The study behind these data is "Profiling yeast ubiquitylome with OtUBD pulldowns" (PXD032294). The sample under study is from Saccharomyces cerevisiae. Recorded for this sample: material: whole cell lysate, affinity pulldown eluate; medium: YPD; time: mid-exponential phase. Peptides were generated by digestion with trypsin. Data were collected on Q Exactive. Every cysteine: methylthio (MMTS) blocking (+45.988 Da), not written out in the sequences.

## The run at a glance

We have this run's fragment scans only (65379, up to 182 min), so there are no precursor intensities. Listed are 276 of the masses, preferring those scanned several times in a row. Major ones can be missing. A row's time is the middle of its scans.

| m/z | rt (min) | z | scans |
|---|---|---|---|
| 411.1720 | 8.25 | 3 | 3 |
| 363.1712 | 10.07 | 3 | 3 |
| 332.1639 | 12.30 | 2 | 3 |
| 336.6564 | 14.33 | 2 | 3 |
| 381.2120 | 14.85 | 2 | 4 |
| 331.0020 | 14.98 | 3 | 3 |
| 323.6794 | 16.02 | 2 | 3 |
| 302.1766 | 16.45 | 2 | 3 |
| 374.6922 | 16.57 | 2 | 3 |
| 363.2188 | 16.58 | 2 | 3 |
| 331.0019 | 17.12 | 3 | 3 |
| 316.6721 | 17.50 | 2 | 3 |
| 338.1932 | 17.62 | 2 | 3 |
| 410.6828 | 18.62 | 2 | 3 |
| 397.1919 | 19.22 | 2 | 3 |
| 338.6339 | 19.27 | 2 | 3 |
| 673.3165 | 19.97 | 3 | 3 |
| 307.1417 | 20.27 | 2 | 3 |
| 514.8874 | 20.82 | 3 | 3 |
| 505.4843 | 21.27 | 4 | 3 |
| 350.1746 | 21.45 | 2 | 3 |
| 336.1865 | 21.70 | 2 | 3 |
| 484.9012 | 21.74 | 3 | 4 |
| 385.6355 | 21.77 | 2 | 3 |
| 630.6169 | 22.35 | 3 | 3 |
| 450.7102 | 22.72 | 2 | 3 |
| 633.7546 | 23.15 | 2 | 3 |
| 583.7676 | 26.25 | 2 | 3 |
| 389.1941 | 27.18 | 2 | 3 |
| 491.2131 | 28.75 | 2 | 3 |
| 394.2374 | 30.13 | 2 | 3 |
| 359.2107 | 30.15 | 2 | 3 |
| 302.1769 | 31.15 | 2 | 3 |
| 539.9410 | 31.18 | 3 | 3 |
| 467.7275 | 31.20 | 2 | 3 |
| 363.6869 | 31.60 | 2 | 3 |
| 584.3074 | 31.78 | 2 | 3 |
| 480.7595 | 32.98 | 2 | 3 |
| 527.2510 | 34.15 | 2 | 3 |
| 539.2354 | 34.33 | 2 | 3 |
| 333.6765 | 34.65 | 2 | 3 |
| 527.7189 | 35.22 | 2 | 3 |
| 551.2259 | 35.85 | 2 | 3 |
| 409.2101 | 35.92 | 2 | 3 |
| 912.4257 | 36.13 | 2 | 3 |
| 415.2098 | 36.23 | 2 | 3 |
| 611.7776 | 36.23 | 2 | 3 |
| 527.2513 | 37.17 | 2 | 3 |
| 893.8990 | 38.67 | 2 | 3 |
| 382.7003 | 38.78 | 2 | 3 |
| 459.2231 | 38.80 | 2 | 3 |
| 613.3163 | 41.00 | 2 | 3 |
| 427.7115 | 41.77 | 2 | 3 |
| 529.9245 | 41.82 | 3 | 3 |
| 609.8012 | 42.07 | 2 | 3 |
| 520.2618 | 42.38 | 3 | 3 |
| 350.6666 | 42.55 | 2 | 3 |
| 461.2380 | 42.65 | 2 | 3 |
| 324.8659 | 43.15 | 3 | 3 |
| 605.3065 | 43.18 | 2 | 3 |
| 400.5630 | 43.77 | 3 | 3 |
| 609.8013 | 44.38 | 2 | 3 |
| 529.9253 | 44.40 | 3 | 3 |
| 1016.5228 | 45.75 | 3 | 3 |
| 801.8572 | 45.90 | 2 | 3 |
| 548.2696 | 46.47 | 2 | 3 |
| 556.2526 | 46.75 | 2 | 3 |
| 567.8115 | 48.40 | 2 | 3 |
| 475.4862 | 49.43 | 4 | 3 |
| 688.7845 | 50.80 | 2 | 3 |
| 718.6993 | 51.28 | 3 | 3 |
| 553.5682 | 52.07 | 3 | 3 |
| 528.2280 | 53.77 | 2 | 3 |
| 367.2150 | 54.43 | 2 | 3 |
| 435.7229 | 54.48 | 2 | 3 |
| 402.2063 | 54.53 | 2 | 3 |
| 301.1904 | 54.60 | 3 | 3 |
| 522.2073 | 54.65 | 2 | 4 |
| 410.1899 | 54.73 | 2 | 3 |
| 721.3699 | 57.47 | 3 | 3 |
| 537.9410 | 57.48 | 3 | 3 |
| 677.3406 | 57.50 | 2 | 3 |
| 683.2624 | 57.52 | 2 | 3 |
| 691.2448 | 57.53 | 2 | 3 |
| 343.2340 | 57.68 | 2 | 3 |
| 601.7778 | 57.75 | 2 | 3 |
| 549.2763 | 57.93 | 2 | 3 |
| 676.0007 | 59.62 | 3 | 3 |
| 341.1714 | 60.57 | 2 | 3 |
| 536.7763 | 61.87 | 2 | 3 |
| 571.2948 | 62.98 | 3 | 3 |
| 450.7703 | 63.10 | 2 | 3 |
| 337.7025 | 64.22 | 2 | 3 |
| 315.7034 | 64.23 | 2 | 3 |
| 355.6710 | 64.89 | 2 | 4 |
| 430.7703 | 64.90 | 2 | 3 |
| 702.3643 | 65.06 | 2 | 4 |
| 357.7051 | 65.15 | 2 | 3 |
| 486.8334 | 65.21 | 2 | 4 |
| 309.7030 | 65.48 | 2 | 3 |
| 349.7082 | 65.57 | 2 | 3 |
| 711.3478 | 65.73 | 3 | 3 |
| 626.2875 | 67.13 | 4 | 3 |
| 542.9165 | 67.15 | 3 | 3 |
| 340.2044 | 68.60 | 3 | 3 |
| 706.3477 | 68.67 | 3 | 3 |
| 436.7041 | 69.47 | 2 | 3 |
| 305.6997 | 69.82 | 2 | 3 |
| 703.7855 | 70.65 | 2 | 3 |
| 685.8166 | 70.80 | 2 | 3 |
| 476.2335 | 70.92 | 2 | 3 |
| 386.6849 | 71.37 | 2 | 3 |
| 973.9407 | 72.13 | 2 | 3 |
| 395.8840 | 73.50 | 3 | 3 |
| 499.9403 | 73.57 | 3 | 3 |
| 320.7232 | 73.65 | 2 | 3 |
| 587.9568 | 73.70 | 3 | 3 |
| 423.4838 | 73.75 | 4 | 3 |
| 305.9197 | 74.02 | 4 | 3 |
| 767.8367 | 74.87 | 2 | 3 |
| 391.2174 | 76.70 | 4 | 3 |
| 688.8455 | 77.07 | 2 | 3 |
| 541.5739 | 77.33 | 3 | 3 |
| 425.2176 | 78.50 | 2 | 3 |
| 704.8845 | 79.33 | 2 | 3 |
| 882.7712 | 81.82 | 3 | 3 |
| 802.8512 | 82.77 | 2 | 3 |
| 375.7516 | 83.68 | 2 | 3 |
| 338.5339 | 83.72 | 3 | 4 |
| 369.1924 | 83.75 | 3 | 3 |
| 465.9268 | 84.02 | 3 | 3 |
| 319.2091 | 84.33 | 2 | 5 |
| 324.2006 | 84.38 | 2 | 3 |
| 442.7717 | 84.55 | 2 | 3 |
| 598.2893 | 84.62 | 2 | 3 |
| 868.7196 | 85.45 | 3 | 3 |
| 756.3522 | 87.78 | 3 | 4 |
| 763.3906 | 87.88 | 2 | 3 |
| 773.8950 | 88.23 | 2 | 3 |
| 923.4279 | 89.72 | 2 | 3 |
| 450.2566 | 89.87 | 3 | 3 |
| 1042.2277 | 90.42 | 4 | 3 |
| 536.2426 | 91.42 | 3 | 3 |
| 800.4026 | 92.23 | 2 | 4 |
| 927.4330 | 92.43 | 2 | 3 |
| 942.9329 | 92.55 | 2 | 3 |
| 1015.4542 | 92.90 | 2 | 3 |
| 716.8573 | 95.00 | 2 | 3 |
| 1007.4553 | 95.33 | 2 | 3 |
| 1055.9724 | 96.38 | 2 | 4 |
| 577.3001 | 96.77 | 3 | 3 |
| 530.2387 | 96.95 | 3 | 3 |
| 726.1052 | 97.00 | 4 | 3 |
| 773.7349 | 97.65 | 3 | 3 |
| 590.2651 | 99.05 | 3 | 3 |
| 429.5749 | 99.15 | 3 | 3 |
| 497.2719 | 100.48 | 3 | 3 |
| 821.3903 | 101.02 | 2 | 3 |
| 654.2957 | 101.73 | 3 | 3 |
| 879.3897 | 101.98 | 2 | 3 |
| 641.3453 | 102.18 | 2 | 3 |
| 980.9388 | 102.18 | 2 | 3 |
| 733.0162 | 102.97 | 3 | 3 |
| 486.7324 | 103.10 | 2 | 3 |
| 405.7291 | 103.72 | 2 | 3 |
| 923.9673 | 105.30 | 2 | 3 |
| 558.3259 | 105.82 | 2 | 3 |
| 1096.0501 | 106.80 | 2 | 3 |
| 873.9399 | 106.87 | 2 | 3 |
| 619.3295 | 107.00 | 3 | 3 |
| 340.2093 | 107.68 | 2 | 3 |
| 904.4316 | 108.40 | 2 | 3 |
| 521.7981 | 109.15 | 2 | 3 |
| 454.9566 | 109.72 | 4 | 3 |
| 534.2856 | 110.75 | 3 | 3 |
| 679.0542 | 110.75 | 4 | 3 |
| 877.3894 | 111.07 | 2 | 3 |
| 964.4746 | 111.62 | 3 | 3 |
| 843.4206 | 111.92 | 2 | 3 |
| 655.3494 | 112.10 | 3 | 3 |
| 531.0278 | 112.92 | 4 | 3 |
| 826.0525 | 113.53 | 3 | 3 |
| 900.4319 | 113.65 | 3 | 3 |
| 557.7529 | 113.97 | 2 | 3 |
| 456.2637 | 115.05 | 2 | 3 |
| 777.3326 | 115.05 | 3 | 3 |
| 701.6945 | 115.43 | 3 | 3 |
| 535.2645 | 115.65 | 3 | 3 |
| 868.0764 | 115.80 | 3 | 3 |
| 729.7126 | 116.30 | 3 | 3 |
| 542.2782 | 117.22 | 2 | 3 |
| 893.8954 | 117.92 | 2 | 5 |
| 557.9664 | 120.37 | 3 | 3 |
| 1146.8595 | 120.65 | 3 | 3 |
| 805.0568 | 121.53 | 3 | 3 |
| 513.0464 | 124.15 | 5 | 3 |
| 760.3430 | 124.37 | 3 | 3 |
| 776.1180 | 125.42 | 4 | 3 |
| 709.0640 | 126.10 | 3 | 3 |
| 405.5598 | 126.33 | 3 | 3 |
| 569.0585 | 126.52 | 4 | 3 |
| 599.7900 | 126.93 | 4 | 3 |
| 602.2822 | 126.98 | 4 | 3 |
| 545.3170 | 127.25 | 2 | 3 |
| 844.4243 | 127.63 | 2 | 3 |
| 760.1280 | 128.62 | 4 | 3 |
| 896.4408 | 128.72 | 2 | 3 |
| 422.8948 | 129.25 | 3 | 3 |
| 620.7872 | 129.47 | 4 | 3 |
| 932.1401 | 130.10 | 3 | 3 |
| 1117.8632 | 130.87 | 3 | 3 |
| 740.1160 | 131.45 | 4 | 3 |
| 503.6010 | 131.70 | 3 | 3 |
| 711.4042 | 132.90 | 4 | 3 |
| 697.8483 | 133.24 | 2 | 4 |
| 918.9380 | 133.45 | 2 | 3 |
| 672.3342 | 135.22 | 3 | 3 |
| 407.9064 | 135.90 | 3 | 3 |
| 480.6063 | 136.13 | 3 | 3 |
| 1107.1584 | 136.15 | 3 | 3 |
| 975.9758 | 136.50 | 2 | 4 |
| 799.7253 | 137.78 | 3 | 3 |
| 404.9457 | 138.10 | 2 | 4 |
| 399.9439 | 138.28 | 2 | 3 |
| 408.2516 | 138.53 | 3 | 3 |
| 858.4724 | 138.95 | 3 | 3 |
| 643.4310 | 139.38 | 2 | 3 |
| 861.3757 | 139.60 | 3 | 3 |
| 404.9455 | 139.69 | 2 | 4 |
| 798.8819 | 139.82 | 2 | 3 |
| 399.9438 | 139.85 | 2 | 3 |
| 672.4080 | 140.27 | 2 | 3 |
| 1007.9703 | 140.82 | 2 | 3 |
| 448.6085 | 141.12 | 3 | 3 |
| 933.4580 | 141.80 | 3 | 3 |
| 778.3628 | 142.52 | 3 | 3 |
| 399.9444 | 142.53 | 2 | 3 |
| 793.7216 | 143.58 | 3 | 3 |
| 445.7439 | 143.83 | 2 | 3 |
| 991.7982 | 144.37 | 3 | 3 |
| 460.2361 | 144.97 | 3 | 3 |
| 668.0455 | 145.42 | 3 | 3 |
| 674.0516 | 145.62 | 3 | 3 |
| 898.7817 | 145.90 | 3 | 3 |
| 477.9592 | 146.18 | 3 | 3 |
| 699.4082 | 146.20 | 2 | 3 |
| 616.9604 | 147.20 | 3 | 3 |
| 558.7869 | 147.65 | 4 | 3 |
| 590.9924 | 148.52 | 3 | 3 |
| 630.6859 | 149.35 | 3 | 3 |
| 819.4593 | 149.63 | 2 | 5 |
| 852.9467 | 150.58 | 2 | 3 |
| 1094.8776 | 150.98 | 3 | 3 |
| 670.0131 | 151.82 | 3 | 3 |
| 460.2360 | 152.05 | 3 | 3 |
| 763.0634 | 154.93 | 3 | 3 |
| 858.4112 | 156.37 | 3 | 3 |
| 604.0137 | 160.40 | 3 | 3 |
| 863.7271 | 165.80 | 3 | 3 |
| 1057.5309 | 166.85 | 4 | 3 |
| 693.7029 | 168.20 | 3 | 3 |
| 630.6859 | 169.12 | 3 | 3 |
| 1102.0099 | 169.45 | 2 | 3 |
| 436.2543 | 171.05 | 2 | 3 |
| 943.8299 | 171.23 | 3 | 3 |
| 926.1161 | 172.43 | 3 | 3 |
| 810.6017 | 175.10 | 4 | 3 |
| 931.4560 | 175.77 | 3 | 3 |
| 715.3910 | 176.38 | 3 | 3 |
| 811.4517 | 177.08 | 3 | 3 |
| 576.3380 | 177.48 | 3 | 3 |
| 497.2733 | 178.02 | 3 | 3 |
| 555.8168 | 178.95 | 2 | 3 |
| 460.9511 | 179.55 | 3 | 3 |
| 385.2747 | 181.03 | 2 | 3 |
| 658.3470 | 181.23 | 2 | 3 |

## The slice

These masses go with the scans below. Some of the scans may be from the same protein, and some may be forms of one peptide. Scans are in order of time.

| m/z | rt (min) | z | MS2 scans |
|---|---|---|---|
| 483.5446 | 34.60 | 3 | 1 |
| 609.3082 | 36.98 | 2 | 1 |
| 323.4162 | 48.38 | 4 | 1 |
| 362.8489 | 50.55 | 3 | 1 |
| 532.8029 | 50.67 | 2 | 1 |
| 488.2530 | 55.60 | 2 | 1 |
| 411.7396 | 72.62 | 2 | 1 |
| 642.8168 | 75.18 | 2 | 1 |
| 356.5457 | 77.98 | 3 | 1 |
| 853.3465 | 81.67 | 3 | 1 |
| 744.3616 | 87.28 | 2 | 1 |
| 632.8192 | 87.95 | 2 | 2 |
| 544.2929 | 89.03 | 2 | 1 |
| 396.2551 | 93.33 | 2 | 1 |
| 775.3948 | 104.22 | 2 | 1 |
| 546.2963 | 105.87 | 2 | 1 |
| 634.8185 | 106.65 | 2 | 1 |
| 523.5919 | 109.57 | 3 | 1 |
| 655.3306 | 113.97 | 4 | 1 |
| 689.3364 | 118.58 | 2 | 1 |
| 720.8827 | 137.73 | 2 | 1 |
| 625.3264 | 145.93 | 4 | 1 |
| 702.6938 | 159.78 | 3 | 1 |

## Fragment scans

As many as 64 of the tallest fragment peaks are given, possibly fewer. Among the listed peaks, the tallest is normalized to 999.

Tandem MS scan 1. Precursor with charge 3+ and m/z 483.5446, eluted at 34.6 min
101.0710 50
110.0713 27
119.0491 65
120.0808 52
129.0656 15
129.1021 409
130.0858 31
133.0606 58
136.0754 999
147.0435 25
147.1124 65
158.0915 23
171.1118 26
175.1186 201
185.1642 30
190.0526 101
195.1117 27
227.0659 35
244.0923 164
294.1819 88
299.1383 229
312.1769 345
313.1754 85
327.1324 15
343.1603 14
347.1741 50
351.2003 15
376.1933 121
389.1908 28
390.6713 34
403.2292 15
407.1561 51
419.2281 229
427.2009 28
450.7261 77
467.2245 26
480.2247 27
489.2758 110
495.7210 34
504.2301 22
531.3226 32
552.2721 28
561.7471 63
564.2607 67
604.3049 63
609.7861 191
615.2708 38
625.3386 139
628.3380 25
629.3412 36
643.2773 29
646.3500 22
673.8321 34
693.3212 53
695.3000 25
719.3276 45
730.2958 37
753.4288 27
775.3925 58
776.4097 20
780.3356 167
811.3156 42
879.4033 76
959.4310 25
Candidate sequences:
1. YYDQVSEHDHR, secure, 99%
Protein: ERAD-associated E3 ubiquitin-protein ligase component HRD3 (HRD3, Q05787)
Peak annotations: imm. Q = 101.0710, imm. H = 110.0713, imm. Y = 136.0754, y_1-NH3+ = 158.0915, y_1+ = 175.1186, int DQ = 244.0923, a_2+ = 299.1383, y_2+ = 312.1769, b_2+ = 327.1324, int DQV = 343.1603, y_6++ = 390.6713, int YDQ = 407.1561, y_3+ = 427.2009, y_8-NH3++ = 495.7210, y_8++ = 504.2301, y_9++ = 561.7471, y_4+ = 564.2607, y_10++ = 643.2773, y_6+ = 780.3356, y_7+ = 879.4033
Probably co-isolated: TKDREVDDLSNR (3+), giving y_3+ = 376.1933, y_4+ = 489.2758, y_5+ = 604.3049, y_6+ = 719.3276

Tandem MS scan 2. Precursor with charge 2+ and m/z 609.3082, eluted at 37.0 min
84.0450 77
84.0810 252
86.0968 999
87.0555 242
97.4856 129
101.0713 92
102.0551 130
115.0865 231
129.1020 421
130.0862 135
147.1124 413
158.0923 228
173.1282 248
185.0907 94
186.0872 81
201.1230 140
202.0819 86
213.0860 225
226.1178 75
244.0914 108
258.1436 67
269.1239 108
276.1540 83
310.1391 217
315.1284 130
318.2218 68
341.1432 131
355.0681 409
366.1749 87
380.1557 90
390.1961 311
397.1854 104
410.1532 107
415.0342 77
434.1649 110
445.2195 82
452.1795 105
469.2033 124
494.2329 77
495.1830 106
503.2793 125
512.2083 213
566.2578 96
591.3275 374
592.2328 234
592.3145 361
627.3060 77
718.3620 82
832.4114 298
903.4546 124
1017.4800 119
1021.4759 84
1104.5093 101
Candidate sequences:
1. LSNANNTLNEK, secure, 99%
Protein: RING finger protein ETP1 (ETP1, P38748)
Peak annotations: imm. E-H2O = 84.0450, imm. K-NH3 = 84.0810, imm. L/I = 86.0968, imm. N = 87.0555, imm. E = 102.0551, y_1-H2O+ = 129.1020, y_1-NH3+ = 130.0862, y_1+ = 147.1124, a_2+ = 173.1282, b_2+ = 201.1230, y_2-H2O+ = 258.1436, y_2+ = 276.1540, y_3+ = 390.1961, y_4+ = 503.2793, y_6+ = 718.3620, y_7+ = 832.4114, y_8+ = 903.4546, y_9+ = 1017.4800, y_10+ = 1104.5093

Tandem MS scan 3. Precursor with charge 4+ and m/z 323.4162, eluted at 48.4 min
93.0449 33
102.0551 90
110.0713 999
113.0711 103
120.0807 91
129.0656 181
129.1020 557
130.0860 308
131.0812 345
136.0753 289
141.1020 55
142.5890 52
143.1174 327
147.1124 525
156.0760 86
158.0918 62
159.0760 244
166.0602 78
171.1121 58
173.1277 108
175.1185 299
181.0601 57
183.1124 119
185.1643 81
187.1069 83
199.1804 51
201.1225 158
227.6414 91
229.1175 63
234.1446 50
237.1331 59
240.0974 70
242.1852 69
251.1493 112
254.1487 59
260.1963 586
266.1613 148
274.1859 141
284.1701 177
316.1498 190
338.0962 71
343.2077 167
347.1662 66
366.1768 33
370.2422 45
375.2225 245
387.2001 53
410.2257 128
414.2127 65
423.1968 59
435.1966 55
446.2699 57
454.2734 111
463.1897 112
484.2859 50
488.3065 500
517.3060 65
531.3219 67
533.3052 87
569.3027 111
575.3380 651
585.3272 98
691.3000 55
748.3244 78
Candidate sequences:
1. EQDVHLDGIHK, secure, 99%
Protein: t-SNARE affecting a late Golgi compartment protein 1 (TLG1, Q03322)
Peak annotations: a_1+ = 102.0551, imm. H = 110.0713, y_1-H2O+ = 129.1020, y_1-NH3+ = 130.0860, y_2++ = 142.5890, y_1+ = 147.1124, y_4++ = 227.6414, b_2-H2O+ = 240.0974, y_2-H2O+ = 266.1613, y_2+ = 284.1701, int HLD = 366.1768, y_7++ = 410.2257, int HLDG = 423.1968, y_4+ = 454.2734, y_5+ = 569.3027

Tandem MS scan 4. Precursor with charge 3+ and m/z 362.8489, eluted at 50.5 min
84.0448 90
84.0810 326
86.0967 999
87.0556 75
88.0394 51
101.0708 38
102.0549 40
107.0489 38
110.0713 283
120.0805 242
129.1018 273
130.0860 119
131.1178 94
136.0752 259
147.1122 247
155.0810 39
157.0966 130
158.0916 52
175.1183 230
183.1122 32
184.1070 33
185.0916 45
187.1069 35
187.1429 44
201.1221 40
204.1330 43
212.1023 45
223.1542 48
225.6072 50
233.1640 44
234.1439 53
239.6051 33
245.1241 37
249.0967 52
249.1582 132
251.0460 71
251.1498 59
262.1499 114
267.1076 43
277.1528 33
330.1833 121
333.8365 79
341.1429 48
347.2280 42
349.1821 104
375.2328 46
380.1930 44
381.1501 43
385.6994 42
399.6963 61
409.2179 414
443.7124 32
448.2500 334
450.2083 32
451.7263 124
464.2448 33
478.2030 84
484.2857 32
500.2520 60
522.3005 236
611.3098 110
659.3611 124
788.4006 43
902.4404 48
Candidate sequences:
1. SPNEHIFSR, secure, 99%
Protein: Protein kinase C-like 1 (PKC1, P24583)
Peak annotations: imm. E-H2O = 84.0448, imm. L/I = 86.0967, imm. N = 87.0556, imm. E = 102.0549, imm. H = 110.0713, imm. F = 120.0805, a_2+ = 157.0966, y_1-NH3+ = 158.0916, y_1+ = 175.1183, int PN-CO = 184.1070, b_2+ = 185.0916, int PN = 212.1023, int HI-CO = 223.1542, y_2-NH3+ = 245.1241, int EH-H2O = 249.0967, int HI = 251.1498, y_2+ = 262.1499, int EH = 267.1076, y_5++ = 330.1833, y_8+++ = 333.8365, int PNE = 341.1429, int EHI = 380.1930, int NEH = 381.1501, y_6-H2O++ = 385.6994, y_3+ = 409.2179, y_7++ = 451.7263, int PNEH = 478.2030, y_8++ = 500.2520, y_4+ = 522.3005, y_5+ = 659.3611, y_6+ = 788.4006, y_7+ = 902.4404

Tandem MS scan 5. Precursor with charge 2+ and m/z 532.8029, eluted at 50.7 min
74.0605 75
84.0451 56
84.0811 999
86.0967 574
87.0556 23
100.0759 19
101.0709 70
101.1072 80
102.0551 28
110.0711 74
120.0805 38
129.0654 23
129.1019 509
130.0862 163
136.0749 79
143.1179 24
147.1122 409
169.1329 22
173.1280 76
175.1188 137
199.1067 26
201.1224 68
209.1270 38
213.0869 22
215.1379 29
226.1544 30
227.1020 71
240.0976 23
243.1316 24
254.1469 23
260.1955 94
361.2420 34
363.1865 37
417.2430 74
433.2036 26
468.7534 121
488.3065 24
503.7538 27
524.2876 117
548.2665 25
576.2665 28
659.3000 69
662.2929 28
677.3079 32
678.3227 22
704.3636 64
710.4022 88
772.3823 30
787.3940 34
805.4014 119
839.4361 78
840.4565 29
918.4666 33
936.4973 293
Candidate sequences:
1. KPESYVTIK, secure, 99%
Protein: Protein kinase C-like 1 (PKC1, P24583)
Peak annotations: imm. T = 74.0605, imm. E-H2O = 84.0451, imm. K-NH3 = 84.0811, imm. L/I = 86.0967, a_1+ = 101.1072, imm. E = 102.0551, y_1-H2O+ = 129.1019, y_1-NH3+ = 130.0862, imm. Y = 136.0749, y_1+ = 147.1122, int VT-CO = 173.1280, int PE-CO = 199.1067, int VT = 201.1224, b_2-NH3+ = 209.1270, int TI = 215.1379, b_2+ = 226.1544, int PE = 227.1020, y_2+ = 260.1955, y_3+ = 361.2420, y_8++ = 468.7534, prec-NH3++ = 524.2876, int PESYV = 576.2665, int PESYVT = 677.3079, b_6+ = 704.3636, y_6+ = 710.4022, b_7-H2O+ = 787.3940, b_7+ = 805.4014, y_7+ = 839.4361, y_8+ = 936.4973

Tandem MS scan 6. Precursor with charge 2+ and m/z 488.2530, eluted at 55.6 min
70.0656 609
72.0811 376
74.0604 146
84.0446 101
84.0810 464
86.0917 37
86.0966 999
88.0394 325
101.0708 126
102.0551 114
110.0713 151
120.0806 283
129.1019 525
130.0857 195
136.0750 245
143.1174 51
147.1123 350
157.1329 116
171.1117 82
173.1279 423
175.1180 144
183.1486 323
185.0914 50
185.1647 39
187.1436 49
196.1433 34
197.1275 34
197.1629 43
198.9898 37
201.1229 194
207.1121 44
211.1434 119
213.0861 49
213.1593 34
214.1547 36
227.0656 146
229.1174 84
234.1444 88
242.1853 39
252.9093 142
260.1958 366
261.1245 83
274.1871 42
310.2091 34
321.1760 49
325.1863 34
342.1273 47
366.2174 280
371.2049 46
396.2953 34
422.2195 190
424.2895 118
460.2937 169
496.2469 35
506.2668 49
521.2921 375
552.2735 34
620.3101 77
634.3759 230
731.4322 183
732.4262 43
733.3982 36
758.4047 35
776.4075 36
Candidate sequences:
1. [+42.0106]-SDPIVTSSK, secure, 99%
Protein: Valine amino-acid permease (BAP3, P41815)
Peak annotations: imm. P = 70.0656, imm. V = 72.0811, imm. T = 74.0604, imm. K-NH3 = 84.0810, imm. L/I = 86.0966, imm. D = 88.0394, a_1+ = 102.0551, y_1-H2O+ = 129.1019, y_1-NH3+ = 130.0857, y_1+ = 147.1123, int VT-CO = 173.1279, int PI-CO = 183.1486, int DP-CO = 185.0914, int IV-CO = 185.1647, int VT = 201.1229, int PI = 211.1434, int DP = 213.0861, int IV = 213.1593, b_2-H2O+ = 227.0656, y_2+ = 234.1444, int PIV = 310.2091, y_3+ = 321.1760, b_3+ = 342.1273, y_7++ = 366.2174, y_4+ = 422.2195, y_5+ = 521.2921, y_6+ = 634.3759, y_7+ = 731.4322

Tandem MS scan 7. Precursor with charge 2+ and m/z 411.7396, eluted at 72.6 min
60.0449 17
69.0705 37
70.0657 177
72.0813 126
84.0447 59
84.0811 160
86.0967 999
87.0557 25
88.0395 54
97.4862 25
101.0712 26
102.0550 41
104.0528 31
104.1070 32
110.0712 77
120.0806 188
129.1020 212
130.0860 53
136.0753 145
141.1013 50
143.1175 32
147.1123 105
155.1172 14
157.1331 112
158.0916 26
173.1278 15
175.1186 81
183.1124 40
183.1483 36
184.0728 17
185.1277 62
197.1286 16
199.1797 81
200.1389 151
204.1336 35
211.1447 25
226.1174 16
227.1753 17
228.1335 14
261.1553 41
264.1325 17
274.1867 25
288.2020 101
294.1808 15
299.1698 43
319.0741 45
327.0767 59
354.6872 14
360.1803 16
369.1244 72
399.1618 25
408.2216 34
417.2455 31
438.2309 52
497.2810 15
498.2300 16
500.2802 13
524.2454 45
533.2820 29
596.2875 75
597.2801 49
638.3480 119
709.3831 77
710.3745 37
Candidate sequences:
1. IASISGFK, secure, 98%
Protein: 1-phosphatidylinositol 3-phosphate 5-kinase FAB1 (FAB1, P34756)
Peak annotations: imm. S = 60.0449, imm. K-NH3 = 84.0811, imm. L/I = 86.0967, imm. F = 120.0806, y_1-H2O+ = 129.1020, y_1-NH3+ = 130.0860, y_1+ = 147.1123, a_2+ = 157.1331, b_2+ = 185.1277, y_2+ = 294.1808, y_4+ = 438.2309, y_6+ = 638.3480, y_7+ = 709.3831

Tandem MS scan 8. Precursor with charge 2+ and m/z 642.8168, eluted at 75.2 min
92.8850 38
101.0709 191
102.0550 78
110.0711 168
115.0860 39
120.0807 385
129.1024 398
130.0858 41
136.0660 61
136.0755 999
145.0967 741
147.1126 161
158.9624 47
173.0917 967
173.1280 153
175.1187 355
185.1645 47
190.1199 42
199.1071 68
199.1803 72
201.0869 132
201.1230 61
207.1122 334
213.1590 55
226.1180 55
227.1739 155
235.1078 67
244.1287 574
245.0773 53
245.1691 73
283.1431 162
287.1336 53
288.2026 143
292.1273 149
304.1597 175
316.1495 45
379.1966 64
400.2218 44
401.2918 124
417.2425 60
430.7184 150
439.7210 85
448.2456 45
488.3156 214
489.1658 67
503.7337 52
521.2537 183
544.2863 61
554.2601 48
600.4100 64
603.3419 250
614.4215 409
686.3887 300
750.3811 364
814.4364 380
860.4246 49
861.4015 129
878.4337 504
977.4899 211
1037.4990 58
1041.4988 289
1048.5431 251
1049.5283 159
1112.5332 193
Candidate sequences:
1. TAAYQM[+15.9949]DSLLR, secure, 99%
Protein: Exocyst complex component SEC15 (SEC15, P22224)
Peak annotations: imm. Q = 101.0709, imm. Y = 136.0755, a_2+ = 145.0967, b_2+ = 173.0917, int SL-CO = 173.1280, y_1+ = 175.1187, int LL-CO = 199.1803, int SL = 201.1230, int AY-CO = 207.1122, b_3-H2O+ = 226.1180, int LL = 227.1739, int AY = 235.1078, b_3+ = 244.1287, y_2+ = 288.2026, int YQ = 292.1273, int DSL = 316.1495, y_3+ = 401.2918, y_7-H2O++ = 430.7184, y_7++ = 439.7210, y_4+ = 488.3156, y_8++ = 521.2537, y_5+ = 603.3419, y_6+ = 750.3811, y_7-CH4SO+ = 814.4364, y_7-H2O+ = 860.4246, y_7-NH3+ = 861.4015, y_7+ = 878.4337, y_8+ = 1041.4988, y_9-CH4SO+ = 1048.5431, y_9+ = 1112.5332

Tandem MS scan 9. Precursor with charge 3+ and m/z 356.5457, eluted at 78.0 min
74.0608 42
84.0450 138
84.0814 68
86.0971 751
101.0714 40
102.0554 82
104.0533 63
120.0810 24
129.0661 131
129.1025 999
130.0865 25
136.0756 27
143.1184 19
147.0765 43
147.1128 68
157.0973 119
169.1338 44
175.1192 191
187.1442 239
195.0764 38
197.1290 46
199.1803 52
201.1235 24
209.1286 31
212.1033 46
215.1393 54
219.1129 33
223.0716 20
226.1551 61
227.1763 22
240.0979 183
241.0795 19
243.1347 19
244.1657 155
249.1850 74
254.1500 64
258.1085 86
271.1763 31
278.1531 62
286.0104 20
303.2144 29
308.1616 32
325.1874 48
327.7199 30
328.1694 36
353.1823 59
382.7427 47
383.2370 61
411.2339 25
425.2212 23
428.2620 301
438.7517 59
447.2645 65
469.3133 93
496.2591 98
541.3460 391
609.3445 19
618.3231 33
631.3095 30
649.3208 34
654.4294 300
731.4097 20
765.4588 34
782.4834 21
Candidate sequences:
1. [-17.0265]-QQLDALKLR, outside chance, 35%
2. something else, favoured, 65%
Protein: t-SNARE affecting a late Golgi compartment protein 1 (TLG1, Q03322), if the peptide is right
Peak annotations: a_1+ = 84.0450, imm. K-NH3 = 84.0814, imm. L/I = 86.0971, imm. Q = 101.0714, y_1+ = 175.1192, a_2+ = 212.1033, b_2-NH3+ = 223.0716, b_2+ = 240.0979, y_2-NH3+ = 271.1763, a_3+ = 325.1874, b_3+ = 353.1823, b_8-NH3++ = 438.7517, b_8++ = 447.2645

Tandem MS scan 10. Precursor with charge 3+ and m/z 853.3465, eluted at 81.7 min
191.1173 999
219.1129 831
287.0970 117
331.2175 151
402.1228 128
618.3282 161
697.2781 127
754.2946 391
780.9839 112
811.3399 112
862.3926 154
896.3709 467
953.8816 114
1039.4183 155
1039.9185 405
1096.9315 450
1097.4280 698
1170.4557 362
Candidate sequences:
1. FAFN[+0.9840]GNDGNINGDEDDEDASERR, favoured, 80%
2. FAFNGN[+0.9840]DGNINGDEDDEDASERR, outside chance, 5%
The peaks do not settle the modification site.
Protein: ERAD-associated E3 ubiquitin-protein ligase component HRD3 (HRD3, Q05787)
Peak annotations (first sequence): a_2+ = 191.1173, b_2+ = 219.1129, int N[+0.9840]GN = 287.0970, y_2+ = 331.2175, int N[+0.9840]GND = 402.1228, y_5+ = 618.3282, y_12++ = 697.2781, y_13++ = 754.2946, y_7+ = 862.3926, y_16++ = 896.3709, y_17++ = 953.8816, y_19++ = 1039.4183, y_20++ = 1096.9315, y_20++ iso1 = 1097.4280, y_21++ = 1170.4557

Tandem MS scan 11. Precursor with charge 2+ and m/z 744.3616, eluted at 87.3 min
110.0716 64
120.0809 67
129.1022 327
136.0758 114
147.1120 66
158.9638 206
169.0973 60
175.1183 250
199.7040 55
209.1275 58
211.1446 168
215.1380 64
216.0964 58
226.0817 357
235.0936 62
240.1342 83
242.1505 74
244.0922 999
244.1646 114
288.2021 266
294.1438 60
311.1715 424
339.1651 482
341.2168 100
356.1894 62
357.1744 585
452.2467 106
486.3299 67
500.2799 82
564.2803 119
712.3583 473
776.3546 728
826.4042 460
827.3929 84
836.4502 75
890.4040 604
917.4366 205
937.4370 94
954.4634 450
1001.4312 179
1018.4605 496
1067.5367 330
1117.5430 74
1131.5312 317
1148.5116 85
Candidate sequences:
1. ENILQNPDM[+15.9949]EIR, secure, 99%
Protein: Exocyst complex component SEC15 (SEC15, P22224)
Peak annotations: y_1+ = 175.1183, a_2+ = 216.0964, b_2-H2O+ = 226.0817, int LQ = 242.1505, b_2+ = 244.0922, y_2+ = 288.2021, b_3-H2O+ = 339.1651, int NIL = 341.2168, int LQN = 356.1894, b_3+ = 357.1744, b_4-H2O+ = 452.2467, y_4-CH4SO+ = 500.2799, y_4+ = 564.2803, b_6+ = 712.3583, y_6+ = 776.3546, y_7-CH4SO+ = 826.4042, y_7+ = 890.4040, y_8-CH4SO+ = 954.4634, y_8-NH3+ = 1001.4312, y_8+ = 1018.4605, y_9+ = 1131.5312

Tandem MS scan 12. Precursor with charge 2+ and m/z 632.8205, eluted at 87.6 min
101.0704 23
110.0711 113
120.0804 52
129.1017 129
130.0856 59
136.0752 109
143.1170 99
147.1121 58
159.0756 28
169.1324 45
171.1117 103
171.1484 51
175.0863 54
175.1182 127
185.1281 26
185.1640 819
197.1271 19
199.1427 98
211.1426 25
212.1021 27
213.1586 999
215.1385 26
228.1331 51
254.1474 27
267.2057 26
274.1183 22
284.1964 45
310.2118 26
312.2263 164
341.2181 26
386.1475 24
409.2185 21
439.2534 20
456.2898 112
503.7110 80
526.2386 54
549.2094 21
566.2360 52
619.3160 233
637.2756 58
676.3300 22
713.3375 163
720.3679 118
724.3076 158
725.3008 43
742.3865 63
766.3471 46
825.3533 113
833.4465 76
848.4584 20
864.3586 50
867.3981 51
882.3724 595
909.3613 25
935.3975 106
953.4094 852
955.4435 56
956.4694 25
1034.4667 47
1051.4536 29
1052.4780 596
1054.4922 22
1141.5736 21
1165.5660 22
Candidate sequences: no peptide assigned

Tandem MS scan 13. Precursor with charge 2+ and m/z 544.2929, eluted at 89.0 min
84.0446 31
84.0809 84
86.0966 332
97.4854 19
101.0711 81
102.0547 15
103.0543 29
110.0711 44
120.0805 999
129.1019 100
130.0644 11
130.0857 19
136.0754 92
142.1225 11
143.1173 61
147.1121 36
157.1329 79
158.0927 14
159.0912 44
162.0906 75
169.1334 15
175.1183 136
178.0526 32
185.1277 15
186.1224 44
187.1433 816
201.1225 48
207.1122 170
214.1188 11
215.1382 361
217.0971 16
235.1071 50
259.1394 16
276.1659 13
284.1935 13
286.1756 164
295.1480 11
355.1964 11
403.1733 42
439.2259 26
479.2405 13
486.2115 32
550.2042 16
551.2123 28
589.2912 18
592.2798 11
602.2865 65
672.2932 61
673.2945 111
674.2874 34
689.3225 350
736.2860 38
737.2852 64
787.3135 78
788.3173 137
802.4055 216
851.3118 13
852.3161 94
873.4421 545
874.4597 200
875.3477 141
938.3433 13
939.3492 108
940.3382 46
Candidate sequences:
1. TLAISYYTR, secure, 99%
Protein: ERAD-associated E3 ubiquitin-protein ligase component HRD3 (HRD3, Q05787)
Peak annotations: imm. L/I = 86.0966, imm. Y = 136.0754, int LA-CO = 157.1329, y_1-NH3+ = 158.0927, y_1+ = 175.1183, int LA = 185.1277, a_2+ = 187.1433, int IS = 201.1225, b_2+ = 215.1382, y_2-NH3+ = 259.1394, y_2+ = 276.1659, b_3+ = 286.1756, y_3+ = 439.2259, y_4+ = 602.2865, y_5-NH3+ = 672.2932, y_5+ = 689.3225, y_6+ = 802.4055, y_7+ = 873.4421

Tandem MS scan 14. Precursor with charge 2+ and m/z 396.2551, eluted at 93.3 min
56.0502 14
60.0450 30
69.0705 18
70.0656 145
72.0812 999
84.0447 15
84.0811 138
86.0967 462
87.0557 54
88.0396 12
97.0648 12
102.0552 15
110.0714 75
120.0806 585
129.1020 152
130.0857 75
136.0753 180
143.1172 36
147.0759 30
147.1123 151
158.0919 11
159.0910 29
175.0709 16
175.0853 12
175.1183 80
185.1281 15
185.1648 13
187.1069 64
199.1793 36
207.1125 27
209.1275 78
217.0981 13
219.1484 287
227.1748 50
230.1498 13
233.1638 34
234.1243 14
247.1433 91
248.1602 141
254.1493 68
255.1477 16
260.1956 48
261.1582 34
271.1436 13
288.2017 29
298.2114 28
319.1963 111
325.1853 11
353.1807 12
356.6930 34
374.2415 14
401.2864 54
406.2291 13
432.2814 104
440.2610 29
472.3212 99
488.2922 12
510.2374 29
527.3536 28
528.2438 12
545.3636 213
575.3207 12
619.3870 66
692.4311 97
Candidate sequences:
1. VFLLATK, secure, 99%
Protein: Protein kinase C-like 1 (PKC1, P24583)
Peak annotations: imm. V = 72.0812, imm. K-NH3 = 84.0811, imm. L/I = 86.0967, imm. F = 120.0806, y_1-H2O+ = 129.1020, y_1-NH3+ = 130.0857, y_1+ = 147.1123, int LA = 185.1281, int LL-CO = 199.1793, a_2+ = 219.1484, int LL = 227.1748, y_2-H2O+ = 230.1498, int FL-CO = 233.1638, b_2+ = 247.1433, y_2+ = 248.1602, int FL = 261.1582, int LLA = 298.2114, y_3+ = 319.1963, int FLL = 374.2415, y_4+ = 432.2814, y_5-H2O+ = 527.3536, y_5+ = 545.3636, y_6+ = 692.4311

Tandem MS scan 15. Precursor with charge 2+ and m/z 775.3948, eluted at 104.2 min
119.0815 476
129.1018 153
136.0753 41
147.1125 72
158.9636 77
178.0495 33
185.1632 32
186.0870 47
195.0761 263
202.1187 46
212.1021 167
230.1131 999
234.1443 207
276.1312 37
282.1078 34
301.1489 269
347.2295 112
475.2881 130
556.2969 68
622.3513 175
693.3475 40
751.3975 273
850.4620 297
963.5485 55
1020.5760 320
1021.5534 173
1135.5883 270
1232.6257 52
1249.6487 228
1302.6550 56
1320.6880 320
Candidate sequences:
1. TQANN[+0.9840]GIVEFQLSK, probable, 95%
Protein: ERAD-associated E3 ubiquitin-protein ligase component HRD3 (HRD3, Q05787)
Peak annotations: y_1-H2O+ = 129.1018, y_1+ = 147.1125, int AN = 186.0870, a_2+ = 202.1187, b_2-H2O+ = 212.1021, b_2+ = 230.1131, y_2+ = 234.1443, int FQ = 276.1312, b_3+ = 301.1489, y_3+ = 347.2295, y_4+ = 475.2881, y_5+ = 622.3513, y_6+ = 751.3975, y_7+ = 850.4620, y_8+ = 963.5485, y_9+ = 1020.5760, y_10+ = 1135.5883, y_11-NH3+ = 1232.6257, y_11+ = 1249.6487, y_12-H2O+ = 1302.6550, y_12+ = 1320.6880

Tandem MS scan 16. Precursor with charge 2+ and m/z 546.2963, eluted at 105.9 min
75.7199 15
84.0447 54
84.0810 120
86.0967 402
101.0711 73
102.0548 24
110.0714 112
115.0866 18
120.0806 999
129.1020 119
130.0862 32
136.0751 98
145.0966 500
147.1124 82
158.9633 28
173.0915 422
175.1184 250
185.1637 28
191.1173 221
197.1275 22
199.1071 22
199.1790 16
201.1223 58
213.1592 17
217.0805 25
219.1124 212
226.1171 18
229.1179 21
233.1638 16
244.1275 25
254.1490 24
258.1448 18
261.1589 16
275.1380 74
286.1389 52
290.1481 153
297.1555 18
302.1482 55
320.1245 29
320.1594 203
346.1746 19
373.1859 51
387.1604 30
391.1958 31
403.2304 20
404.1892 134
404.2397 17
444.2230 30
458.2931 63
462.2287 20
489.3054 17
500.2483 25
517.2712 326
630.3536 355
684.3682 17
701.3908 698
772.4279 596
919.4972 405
Candidate sequences:
1. TAFAALINDR, secure, 99%
Protein: ERAD-associated E3 ubiquitin-protein ligase component HRD3 (HRD3, Q05787)
Peak annotations: imm. L/I = 86.0967, imm. F = 120.0806, a_2+ = 145.0966, b_2+ = 173.0915, y_1+ = 175.1184, int AF-CO = 191.1173, int AF = 219.1124, y_2+ = 290.1481, b_3-H2O+ = 302.1482, b_3+ = 320.1594, b_4-H2O+ = 373.1859, y_3-NH3+ = 387.1604, b_4+ = 391.1958, int FAAL = 403.2304, y_3+ = 404.1892, b_5-H2O+ = 444.2230, b_5+ = 462.2287, y_4-NH3+ = 500.2483, y_4+ = 517.2712, y_5+ = 630.3536, y_6-NH3+ = 684.3682, y_6+ = 701.3908, y_7+ = 772.4279, y_8+ = 919.4972

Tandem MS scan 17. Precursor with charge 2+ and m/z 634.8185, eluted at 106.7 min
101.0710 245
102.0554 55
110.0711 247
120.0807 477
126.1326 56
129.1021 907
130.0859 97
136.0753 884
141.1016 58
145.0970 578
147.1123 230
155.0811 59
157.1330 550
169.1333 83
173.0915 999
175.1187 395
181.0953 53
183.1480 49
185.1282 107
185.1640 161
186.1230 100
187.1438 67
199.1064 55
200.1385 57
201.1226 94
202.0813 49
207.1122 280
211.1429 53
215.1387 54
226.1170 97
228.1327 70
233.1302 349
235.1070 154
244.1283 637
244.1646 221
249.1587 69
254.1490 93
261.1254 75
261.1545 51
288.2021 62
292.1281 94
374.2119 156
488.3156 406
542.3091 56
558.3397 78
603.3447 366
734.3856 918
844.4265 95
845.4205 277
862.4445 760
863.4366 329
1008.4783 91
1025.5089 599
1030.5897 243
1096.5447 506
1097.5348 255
Against scan 8, the neutral mass is about 16.00 Da lighter. The peaks in common include scan 8's b_2+, b_3+, y_1+, y_2+, y_4+ and y_5+. Moved by the same mass: that scan's y_6+ to 734.3856, y_7+ to 862.4445, y_8+ to 1025.5089, y_9+ to 1096.5447.
Candidate sequences:
1. TAAYQMDSLLR, secure, 99%
Protein: Exocyst complex component SEC15 (SEC15, P22224)
Peak annotations: imm. Q = 101.0710, imm. Y = 136.0753, a_2+ = 145.0970, b_2-H2O+ = 155.0811, b_2+ = 173.0915, y_1+ = 175.1187, int SL = 201.1226, int AY-CO = 207.1122, b_3-H2O+ = 226.1170, int AY = 235.1070, b_3+ = 244.1283, y_2+ = 288.2021, int YQ = 292.1281, y_4+ = 488.3156, y_5+ = 603.3447, y_6+ = 734.3856, y_7-H2O+ = 844.4265, y_7-NH3+ = 845.4205, y_7+ = 862.4445, y_8-NH3+ = 1008.4783, y_8+ = 1025.5089, y_9+ = 1096.5447

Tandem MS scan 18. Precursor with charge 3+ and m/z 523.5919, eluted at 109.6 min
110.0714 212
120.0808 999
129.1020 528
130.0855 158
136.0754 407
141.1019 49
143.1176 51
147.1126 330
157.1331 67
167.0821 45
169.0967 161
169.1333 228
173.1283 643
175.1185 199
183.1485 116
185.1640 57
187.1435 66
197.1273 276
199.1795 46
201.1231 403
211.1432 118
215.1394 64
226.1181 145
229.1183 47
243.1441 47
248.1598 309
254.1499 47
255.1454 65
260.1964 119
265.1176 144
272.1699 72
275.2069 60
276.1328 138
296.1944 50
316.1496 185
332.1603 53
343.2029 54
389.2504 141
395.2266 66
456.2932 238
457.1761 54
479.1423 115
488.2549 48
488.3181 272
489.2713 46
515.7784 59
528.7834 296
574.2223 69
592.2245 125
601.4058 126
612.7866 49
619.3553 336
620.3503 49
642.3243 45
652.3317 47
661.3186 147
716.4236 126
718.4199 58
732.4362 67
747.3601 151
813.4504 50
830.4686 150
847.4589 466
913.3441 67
Candidate sequences:
1. TM[+15.9949]DDIFNDIVNKK, secure, 99%
Protein: Exocyst complex component SEC15 (SEC15, P22224)
Peak annotations: imm. F = 120.0808, y_1-H2O+ = 129.1020, y_1-NH3+ = 130.0855, y_1+ = 147.1126, y_2+ = 275.2069, y_3+ = 389.2504, b_4+ = 479.1423, y_4+ = 488.3181, y_8++ = 489.2713, b_5-H2O+ = 574.2223, b_5+ = 592.2245, y_5+ = 601.4058, y_11-NH3++ = 652.3317, y_6+ = 716.4236, y_7-NH3+ = 813.4504, y_7+ = 830.4686

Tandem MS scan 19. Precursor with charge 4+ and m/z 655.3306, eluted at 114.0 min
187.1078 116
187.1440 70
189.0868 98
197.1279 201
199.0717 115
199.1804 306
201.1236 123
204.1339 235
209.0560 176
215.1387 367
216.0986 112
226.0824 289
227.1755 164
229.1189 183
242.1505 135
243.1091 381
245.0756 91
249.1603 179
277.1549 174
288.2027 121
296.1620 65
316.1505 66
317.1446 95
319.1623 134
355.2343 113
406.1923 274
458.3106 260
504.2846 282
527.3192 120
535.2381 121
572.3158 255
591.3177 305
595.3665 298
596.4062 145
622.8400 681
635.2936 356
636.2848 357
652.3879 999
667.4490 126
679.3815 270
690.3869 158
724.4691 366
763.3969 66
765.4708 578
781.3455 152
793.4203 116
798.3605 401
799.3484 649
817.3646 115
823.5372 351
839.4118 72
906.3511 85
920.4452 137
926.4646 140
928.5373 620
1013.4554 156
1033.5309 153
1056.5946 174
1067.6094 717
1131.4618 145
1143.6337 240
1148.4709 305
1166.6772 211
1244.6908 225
Candidate sequences:
1. NQTSKEEESDLITSQYLGHGIIR, secure, 99%
Protein: RING finger protein ETP1 (ETP1, P38748)
Peak annotations: int IT-CO = 187.1440, int TS = 189.0868, int IT-H2O = 197.1279, int LI-CO = 199.1804, int DL-CO = 201.1236, int IT = 215.1387, int SQ = 216.0986, b_2-NH3+ = 226.0824, int LI = 227.1755, int DL = 229.1189, b_2+ = 243.1091, int YL-CO = 249.1603, int YL = 277.1549, y_2+ = 288.2027, int SDL = 316.1505, int QTS = 317.1446, y_4+ = 458.3106, y_10++ = 572.3158, y_5+ = 595.3665, y_11++ = 622.8400, y_6+ = 652.3879, y_12++ = 679.3815, y_7+ = 765.4708, b_7-H2O+ = 799.3484, b_7+ = 817.3646, y_8+ = 928.5373, y_9+ = 1056.5946, y_10+ = 1143.6337, b_10+ = 1148.4709

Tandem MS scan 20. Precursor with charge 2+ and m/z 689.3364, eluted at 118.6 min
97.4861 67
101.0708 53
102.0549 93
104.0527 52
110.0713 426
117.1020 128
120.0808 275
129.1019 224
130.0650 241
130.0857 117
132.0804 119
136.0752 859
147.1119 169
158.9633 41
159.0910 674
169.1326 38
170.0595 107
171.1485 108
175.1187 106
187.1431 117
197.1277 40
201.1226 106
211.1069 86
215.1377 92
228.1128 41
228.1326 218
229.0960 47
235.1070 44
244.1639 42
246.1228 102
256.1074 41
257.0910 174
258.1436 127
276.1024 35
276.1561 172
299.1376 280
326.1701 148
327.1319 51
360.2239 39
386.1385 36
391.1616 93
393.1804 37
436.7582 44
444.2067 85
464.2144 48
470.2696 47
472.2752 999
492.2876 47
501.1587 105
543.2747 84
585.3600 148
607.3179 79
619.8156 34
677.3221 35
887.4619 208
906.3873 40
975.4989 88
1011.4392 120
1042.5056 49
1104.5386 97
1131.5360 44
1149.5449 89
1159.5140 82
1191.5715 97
Candidate sequences:
1. WSEDFQIPVEK, secure, 99%
Protein: Protein kinase C-like 1 (PKC1, P24583)
Peak annotations: imm. Q = 101.0708, imm. E = 102.0549, imm. F = 120.0808, y_1-H2O+ = 129.1019, y_1-NH3+ = 130.0857, y_1+ = 147.1119, imm. W = 159.0910, a_2+ = 246.1228, b_2-H2O+ = 256.1074, y_2-H2O+ = 258.1436, y_2+ = 276.1561, int PVE = 326.1701, y_4+ = 472.2752, y_5+ = 585.3600, b_7+ = 906.3873, y_8+ = 975.4989, y_9+ = 1104.5386, y_10+ = 1191.5715

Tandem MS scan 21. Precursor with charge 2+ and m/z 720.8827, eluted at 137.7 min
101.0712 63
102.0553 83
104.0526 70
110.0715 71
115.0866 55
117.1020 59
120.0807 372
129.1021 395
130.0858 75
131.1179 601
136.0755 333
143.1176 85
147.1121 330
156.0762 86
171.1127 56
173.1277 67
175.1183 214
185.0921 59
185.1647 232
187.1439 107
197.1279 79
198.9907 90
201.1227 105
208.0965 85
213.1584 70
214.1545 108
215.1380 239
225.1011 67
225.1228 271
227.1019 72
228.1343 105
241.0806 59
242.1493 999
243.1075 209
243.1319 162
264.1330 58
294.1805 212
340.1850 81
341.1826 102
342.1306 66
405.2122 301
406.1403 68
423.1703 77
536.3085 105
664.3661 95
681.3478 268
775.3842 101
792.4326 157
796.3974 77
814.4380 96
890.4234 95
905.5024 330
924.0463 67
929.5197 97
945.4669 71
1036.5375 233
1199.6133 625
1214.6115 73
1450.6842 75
Candidate sequences:
1. IQYMLQQLEFK, secure, 99%
Protein: Protein kinase C-like 1 (PKC1, P24583)
Peak annotations: imm. Q = 101.0712, imm. E = 102.0553, imm. M = 104.0526, imm. F = 120.0807, y_1-H2O+ = 129.1021, y_1-NH3+ = 130.0858, imm. Y = 136.0755, y_1+ = 147.1121, a_2+ = 214.1545, int LE-CO = 215.1380, b_2-NH3+ = 225.1228, b_2+ = 242.1493, int LE = 243.1319, y_2+ = 294.1805, b_3+ = 405.2122, int QYM = 423.1703, y_4+ = 536.3085, y_5+ = 664.3661, y_6-NH3+ = 775.3842, y_6+ = 792.4326, y_7+ = 905.5024, y_8+ = 1036.5375, y_9+ = 1199.6133

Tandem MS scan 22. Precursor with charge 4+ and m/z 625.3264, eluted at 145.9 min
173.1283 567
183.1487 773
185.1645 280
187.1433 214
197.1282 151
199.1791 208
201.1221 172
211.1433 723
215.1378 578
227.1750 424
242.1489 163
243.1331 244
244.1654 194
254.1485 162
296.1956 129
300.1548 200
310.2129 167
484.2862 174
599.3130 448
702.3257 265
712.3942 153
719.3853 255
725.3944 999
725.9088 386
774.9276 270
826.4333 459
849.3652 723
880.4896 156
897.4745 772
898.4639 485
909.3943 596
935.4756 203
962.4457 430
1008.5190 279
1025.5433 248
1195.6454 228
Candidate sequences:
1. SKLEEDM[+15.9949]LVIEGLQANLDHLSK, secure, 99%
Protein: RING finger protein ETP1 (ETP1, P38748)
Peak annotations: int IEG = 300.1548, y_4+ = 484.2862, y_5+ = 599.3130, b_6+ = 702.3257, y_6+ = 712.3942, y_13++ = 719.3853, y_7+ = 826.4333, b_7+ = 849.3652, y_8+ = 897.4745, b_8+ = 962.4457, y_9-NH3+ = 1008.5190, y_9+ = 1025.5433, y_11+ = 1195.6454

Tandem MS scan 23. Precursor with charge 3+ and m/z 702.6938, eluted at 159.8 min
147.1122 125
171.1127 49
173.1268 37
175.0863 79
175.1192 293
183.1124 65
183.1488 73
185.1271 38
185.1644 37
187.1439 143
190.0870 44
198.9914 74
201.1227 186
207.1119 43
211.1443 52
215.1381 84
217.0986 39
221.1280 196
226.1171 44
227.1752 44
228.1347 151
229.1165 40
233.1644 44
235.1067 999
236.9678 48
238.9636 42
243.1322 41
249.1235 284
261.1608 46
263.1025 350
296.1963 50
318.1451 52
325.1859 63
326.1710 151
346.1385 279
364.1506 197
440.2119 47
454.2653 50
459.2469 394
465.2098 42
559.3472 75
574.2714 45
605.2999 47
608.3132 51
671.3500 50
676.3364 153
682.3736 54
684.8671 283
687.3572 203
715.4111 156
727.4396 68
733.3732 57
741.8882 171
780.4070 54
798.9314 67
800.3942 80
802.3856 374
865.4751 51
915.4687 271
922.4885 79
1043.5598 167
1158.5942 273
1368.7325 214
Candidate sequences:
1. DFTFLNPLDKIDLDFHR, secure, 99%
Protein: Valine amino-acid permease (BAP3, P41815)
Peak annotations: y_1+ = 175.1192, int PL-CO = 183.1488, int LD-CO = 201.1227, int PL = 211.1443, int FT-CO = 221.1280, int LN = 228.1347, int LD = 229.1165, int FL-CO = 233.1644, a_2+ = 235.1067, int FT = 249.1235, int FL = 261.1608, b_2+ = 263.1025, int LNP = 325.1859, int PLD = 326.1710, b_3-H2O+ = 346.1385, b_3+ = 364.1506, int NPLD = 440.2119, int PLDK = 454.2653, y_3+ = 459.2469, y_4+ = 574.2714, int PLDKID = 682.3736, y_11++ = 684.8671, y_5+ = 687.3572, y_12-NH3++ = 733.3732, y_12++ = 741.8882, y_6+ = 802.3856, y_7+ = 915.4687, y_15++ = 922.4885, y_8+ = 1043.5598, y_9+ = 1158.5942, y_11+ = 1368.7325

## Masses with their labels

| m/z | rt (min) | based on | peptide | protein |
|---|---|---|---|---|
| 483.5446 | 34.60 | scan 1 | YYDQVSEHDHR | HRD3 |
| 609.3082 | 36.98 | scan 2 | LSNANNTLNEK | ETP1 |
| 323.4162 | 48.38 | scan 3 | EQDVHLDGIHK | TLG1 |
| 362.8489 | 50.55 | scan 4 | SPNEHIFSR | PKC1 |
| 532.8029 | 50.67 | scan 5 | KPESYVTIK | PKC1 |
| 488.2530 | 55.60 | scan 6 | [+42.0106]-SDPIVTSSK | BAP3 |
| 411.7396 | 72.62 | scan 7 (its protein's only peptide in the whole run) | IASISGFK | FAB1 (rests on one peptide) |
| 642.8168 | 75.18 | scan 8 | TAAYQM[+15.9949]DSLLR | SEC15 |
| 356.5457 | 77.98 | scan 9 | [-17.0265]-QQLDALKLR (only a guess) | TLG1, if the peptide is right |
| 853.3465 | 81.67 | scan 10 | FAFN[+0.9840]GNDGNINGDEDDEDASERR (site uncertain) | HRD3 |
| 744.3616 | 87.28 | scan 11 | ENILQNPDM[+15.9949]EIR | SEC15 |
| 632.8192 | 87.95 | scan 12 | unknown | - |
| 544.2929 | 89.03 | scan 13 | TLAISYYTR | HRD3 |
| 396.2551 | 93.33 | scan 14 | VFLLATK | PKC1 |
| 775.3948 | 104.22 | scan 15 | TQANN[+0.9840]GIVEFQLSK | HRD3 |
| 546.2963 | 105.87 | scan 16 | TAFAALINDR | HRD3 |
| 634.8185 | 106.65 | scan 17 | TAAYQMDSLLR | SEC15 |
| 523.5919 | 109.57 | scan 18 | TM[+15.9949]DDIFNDIVNKK | SEC15 |
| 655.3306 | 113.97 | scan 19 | NQTSKEEESDLITSQYLGHGIIR | ETP1 |
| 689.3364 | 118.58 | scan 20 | WSEDFQIPVEK | PKC1 |
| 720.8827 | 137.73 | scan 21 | IQYMLQQLEFK | PKC1 |
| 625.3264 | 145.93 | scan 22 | SKLEEDM[+15.9949]LVIEGLQANLDHLSK | ETP1 |
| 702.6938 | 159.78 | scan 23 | DFTFLNPLDKIDLDFHR | BAP3 |

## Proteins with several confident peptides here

- Scans 1, 10, 13, 15 and 16: 5 peptides of ERAD-associated E3 ubiquitin-protein ligase component HRD3 (HRD3, Q05787). These scans cover residues 296-318, 443-456, 526-535, 581-589 and 654-664 of its 833 residues.
- Scans 2, 19 and 22: 3 peptides of RING finger protein ETP1 (ETP1, P38748). These scans cover residues 67-89, 93-103 and 490-511 of its 585 residues.
- Scans 4, 5, 14, 20 and 21: 5 peptides of Protein kinase C-like 1 (PKC1, P24583). These scans cover residues 93-101, 116-126, 232-240, 257-267 and 875-881 of its 1151 residues.
- Scans 6 and 23: 2 peptides of Valine amino-acid permease (BAP3, P41815). These scans cover residues 2-10 and 555-571 of its 604 residues.
- Scans 8, 11, 17 and 18: 3 peptides of Exocyst complex component SEC15 (SEC15, P22224). These scans cover residues 354-364, 593-605 and 642-653 of its 910 residues.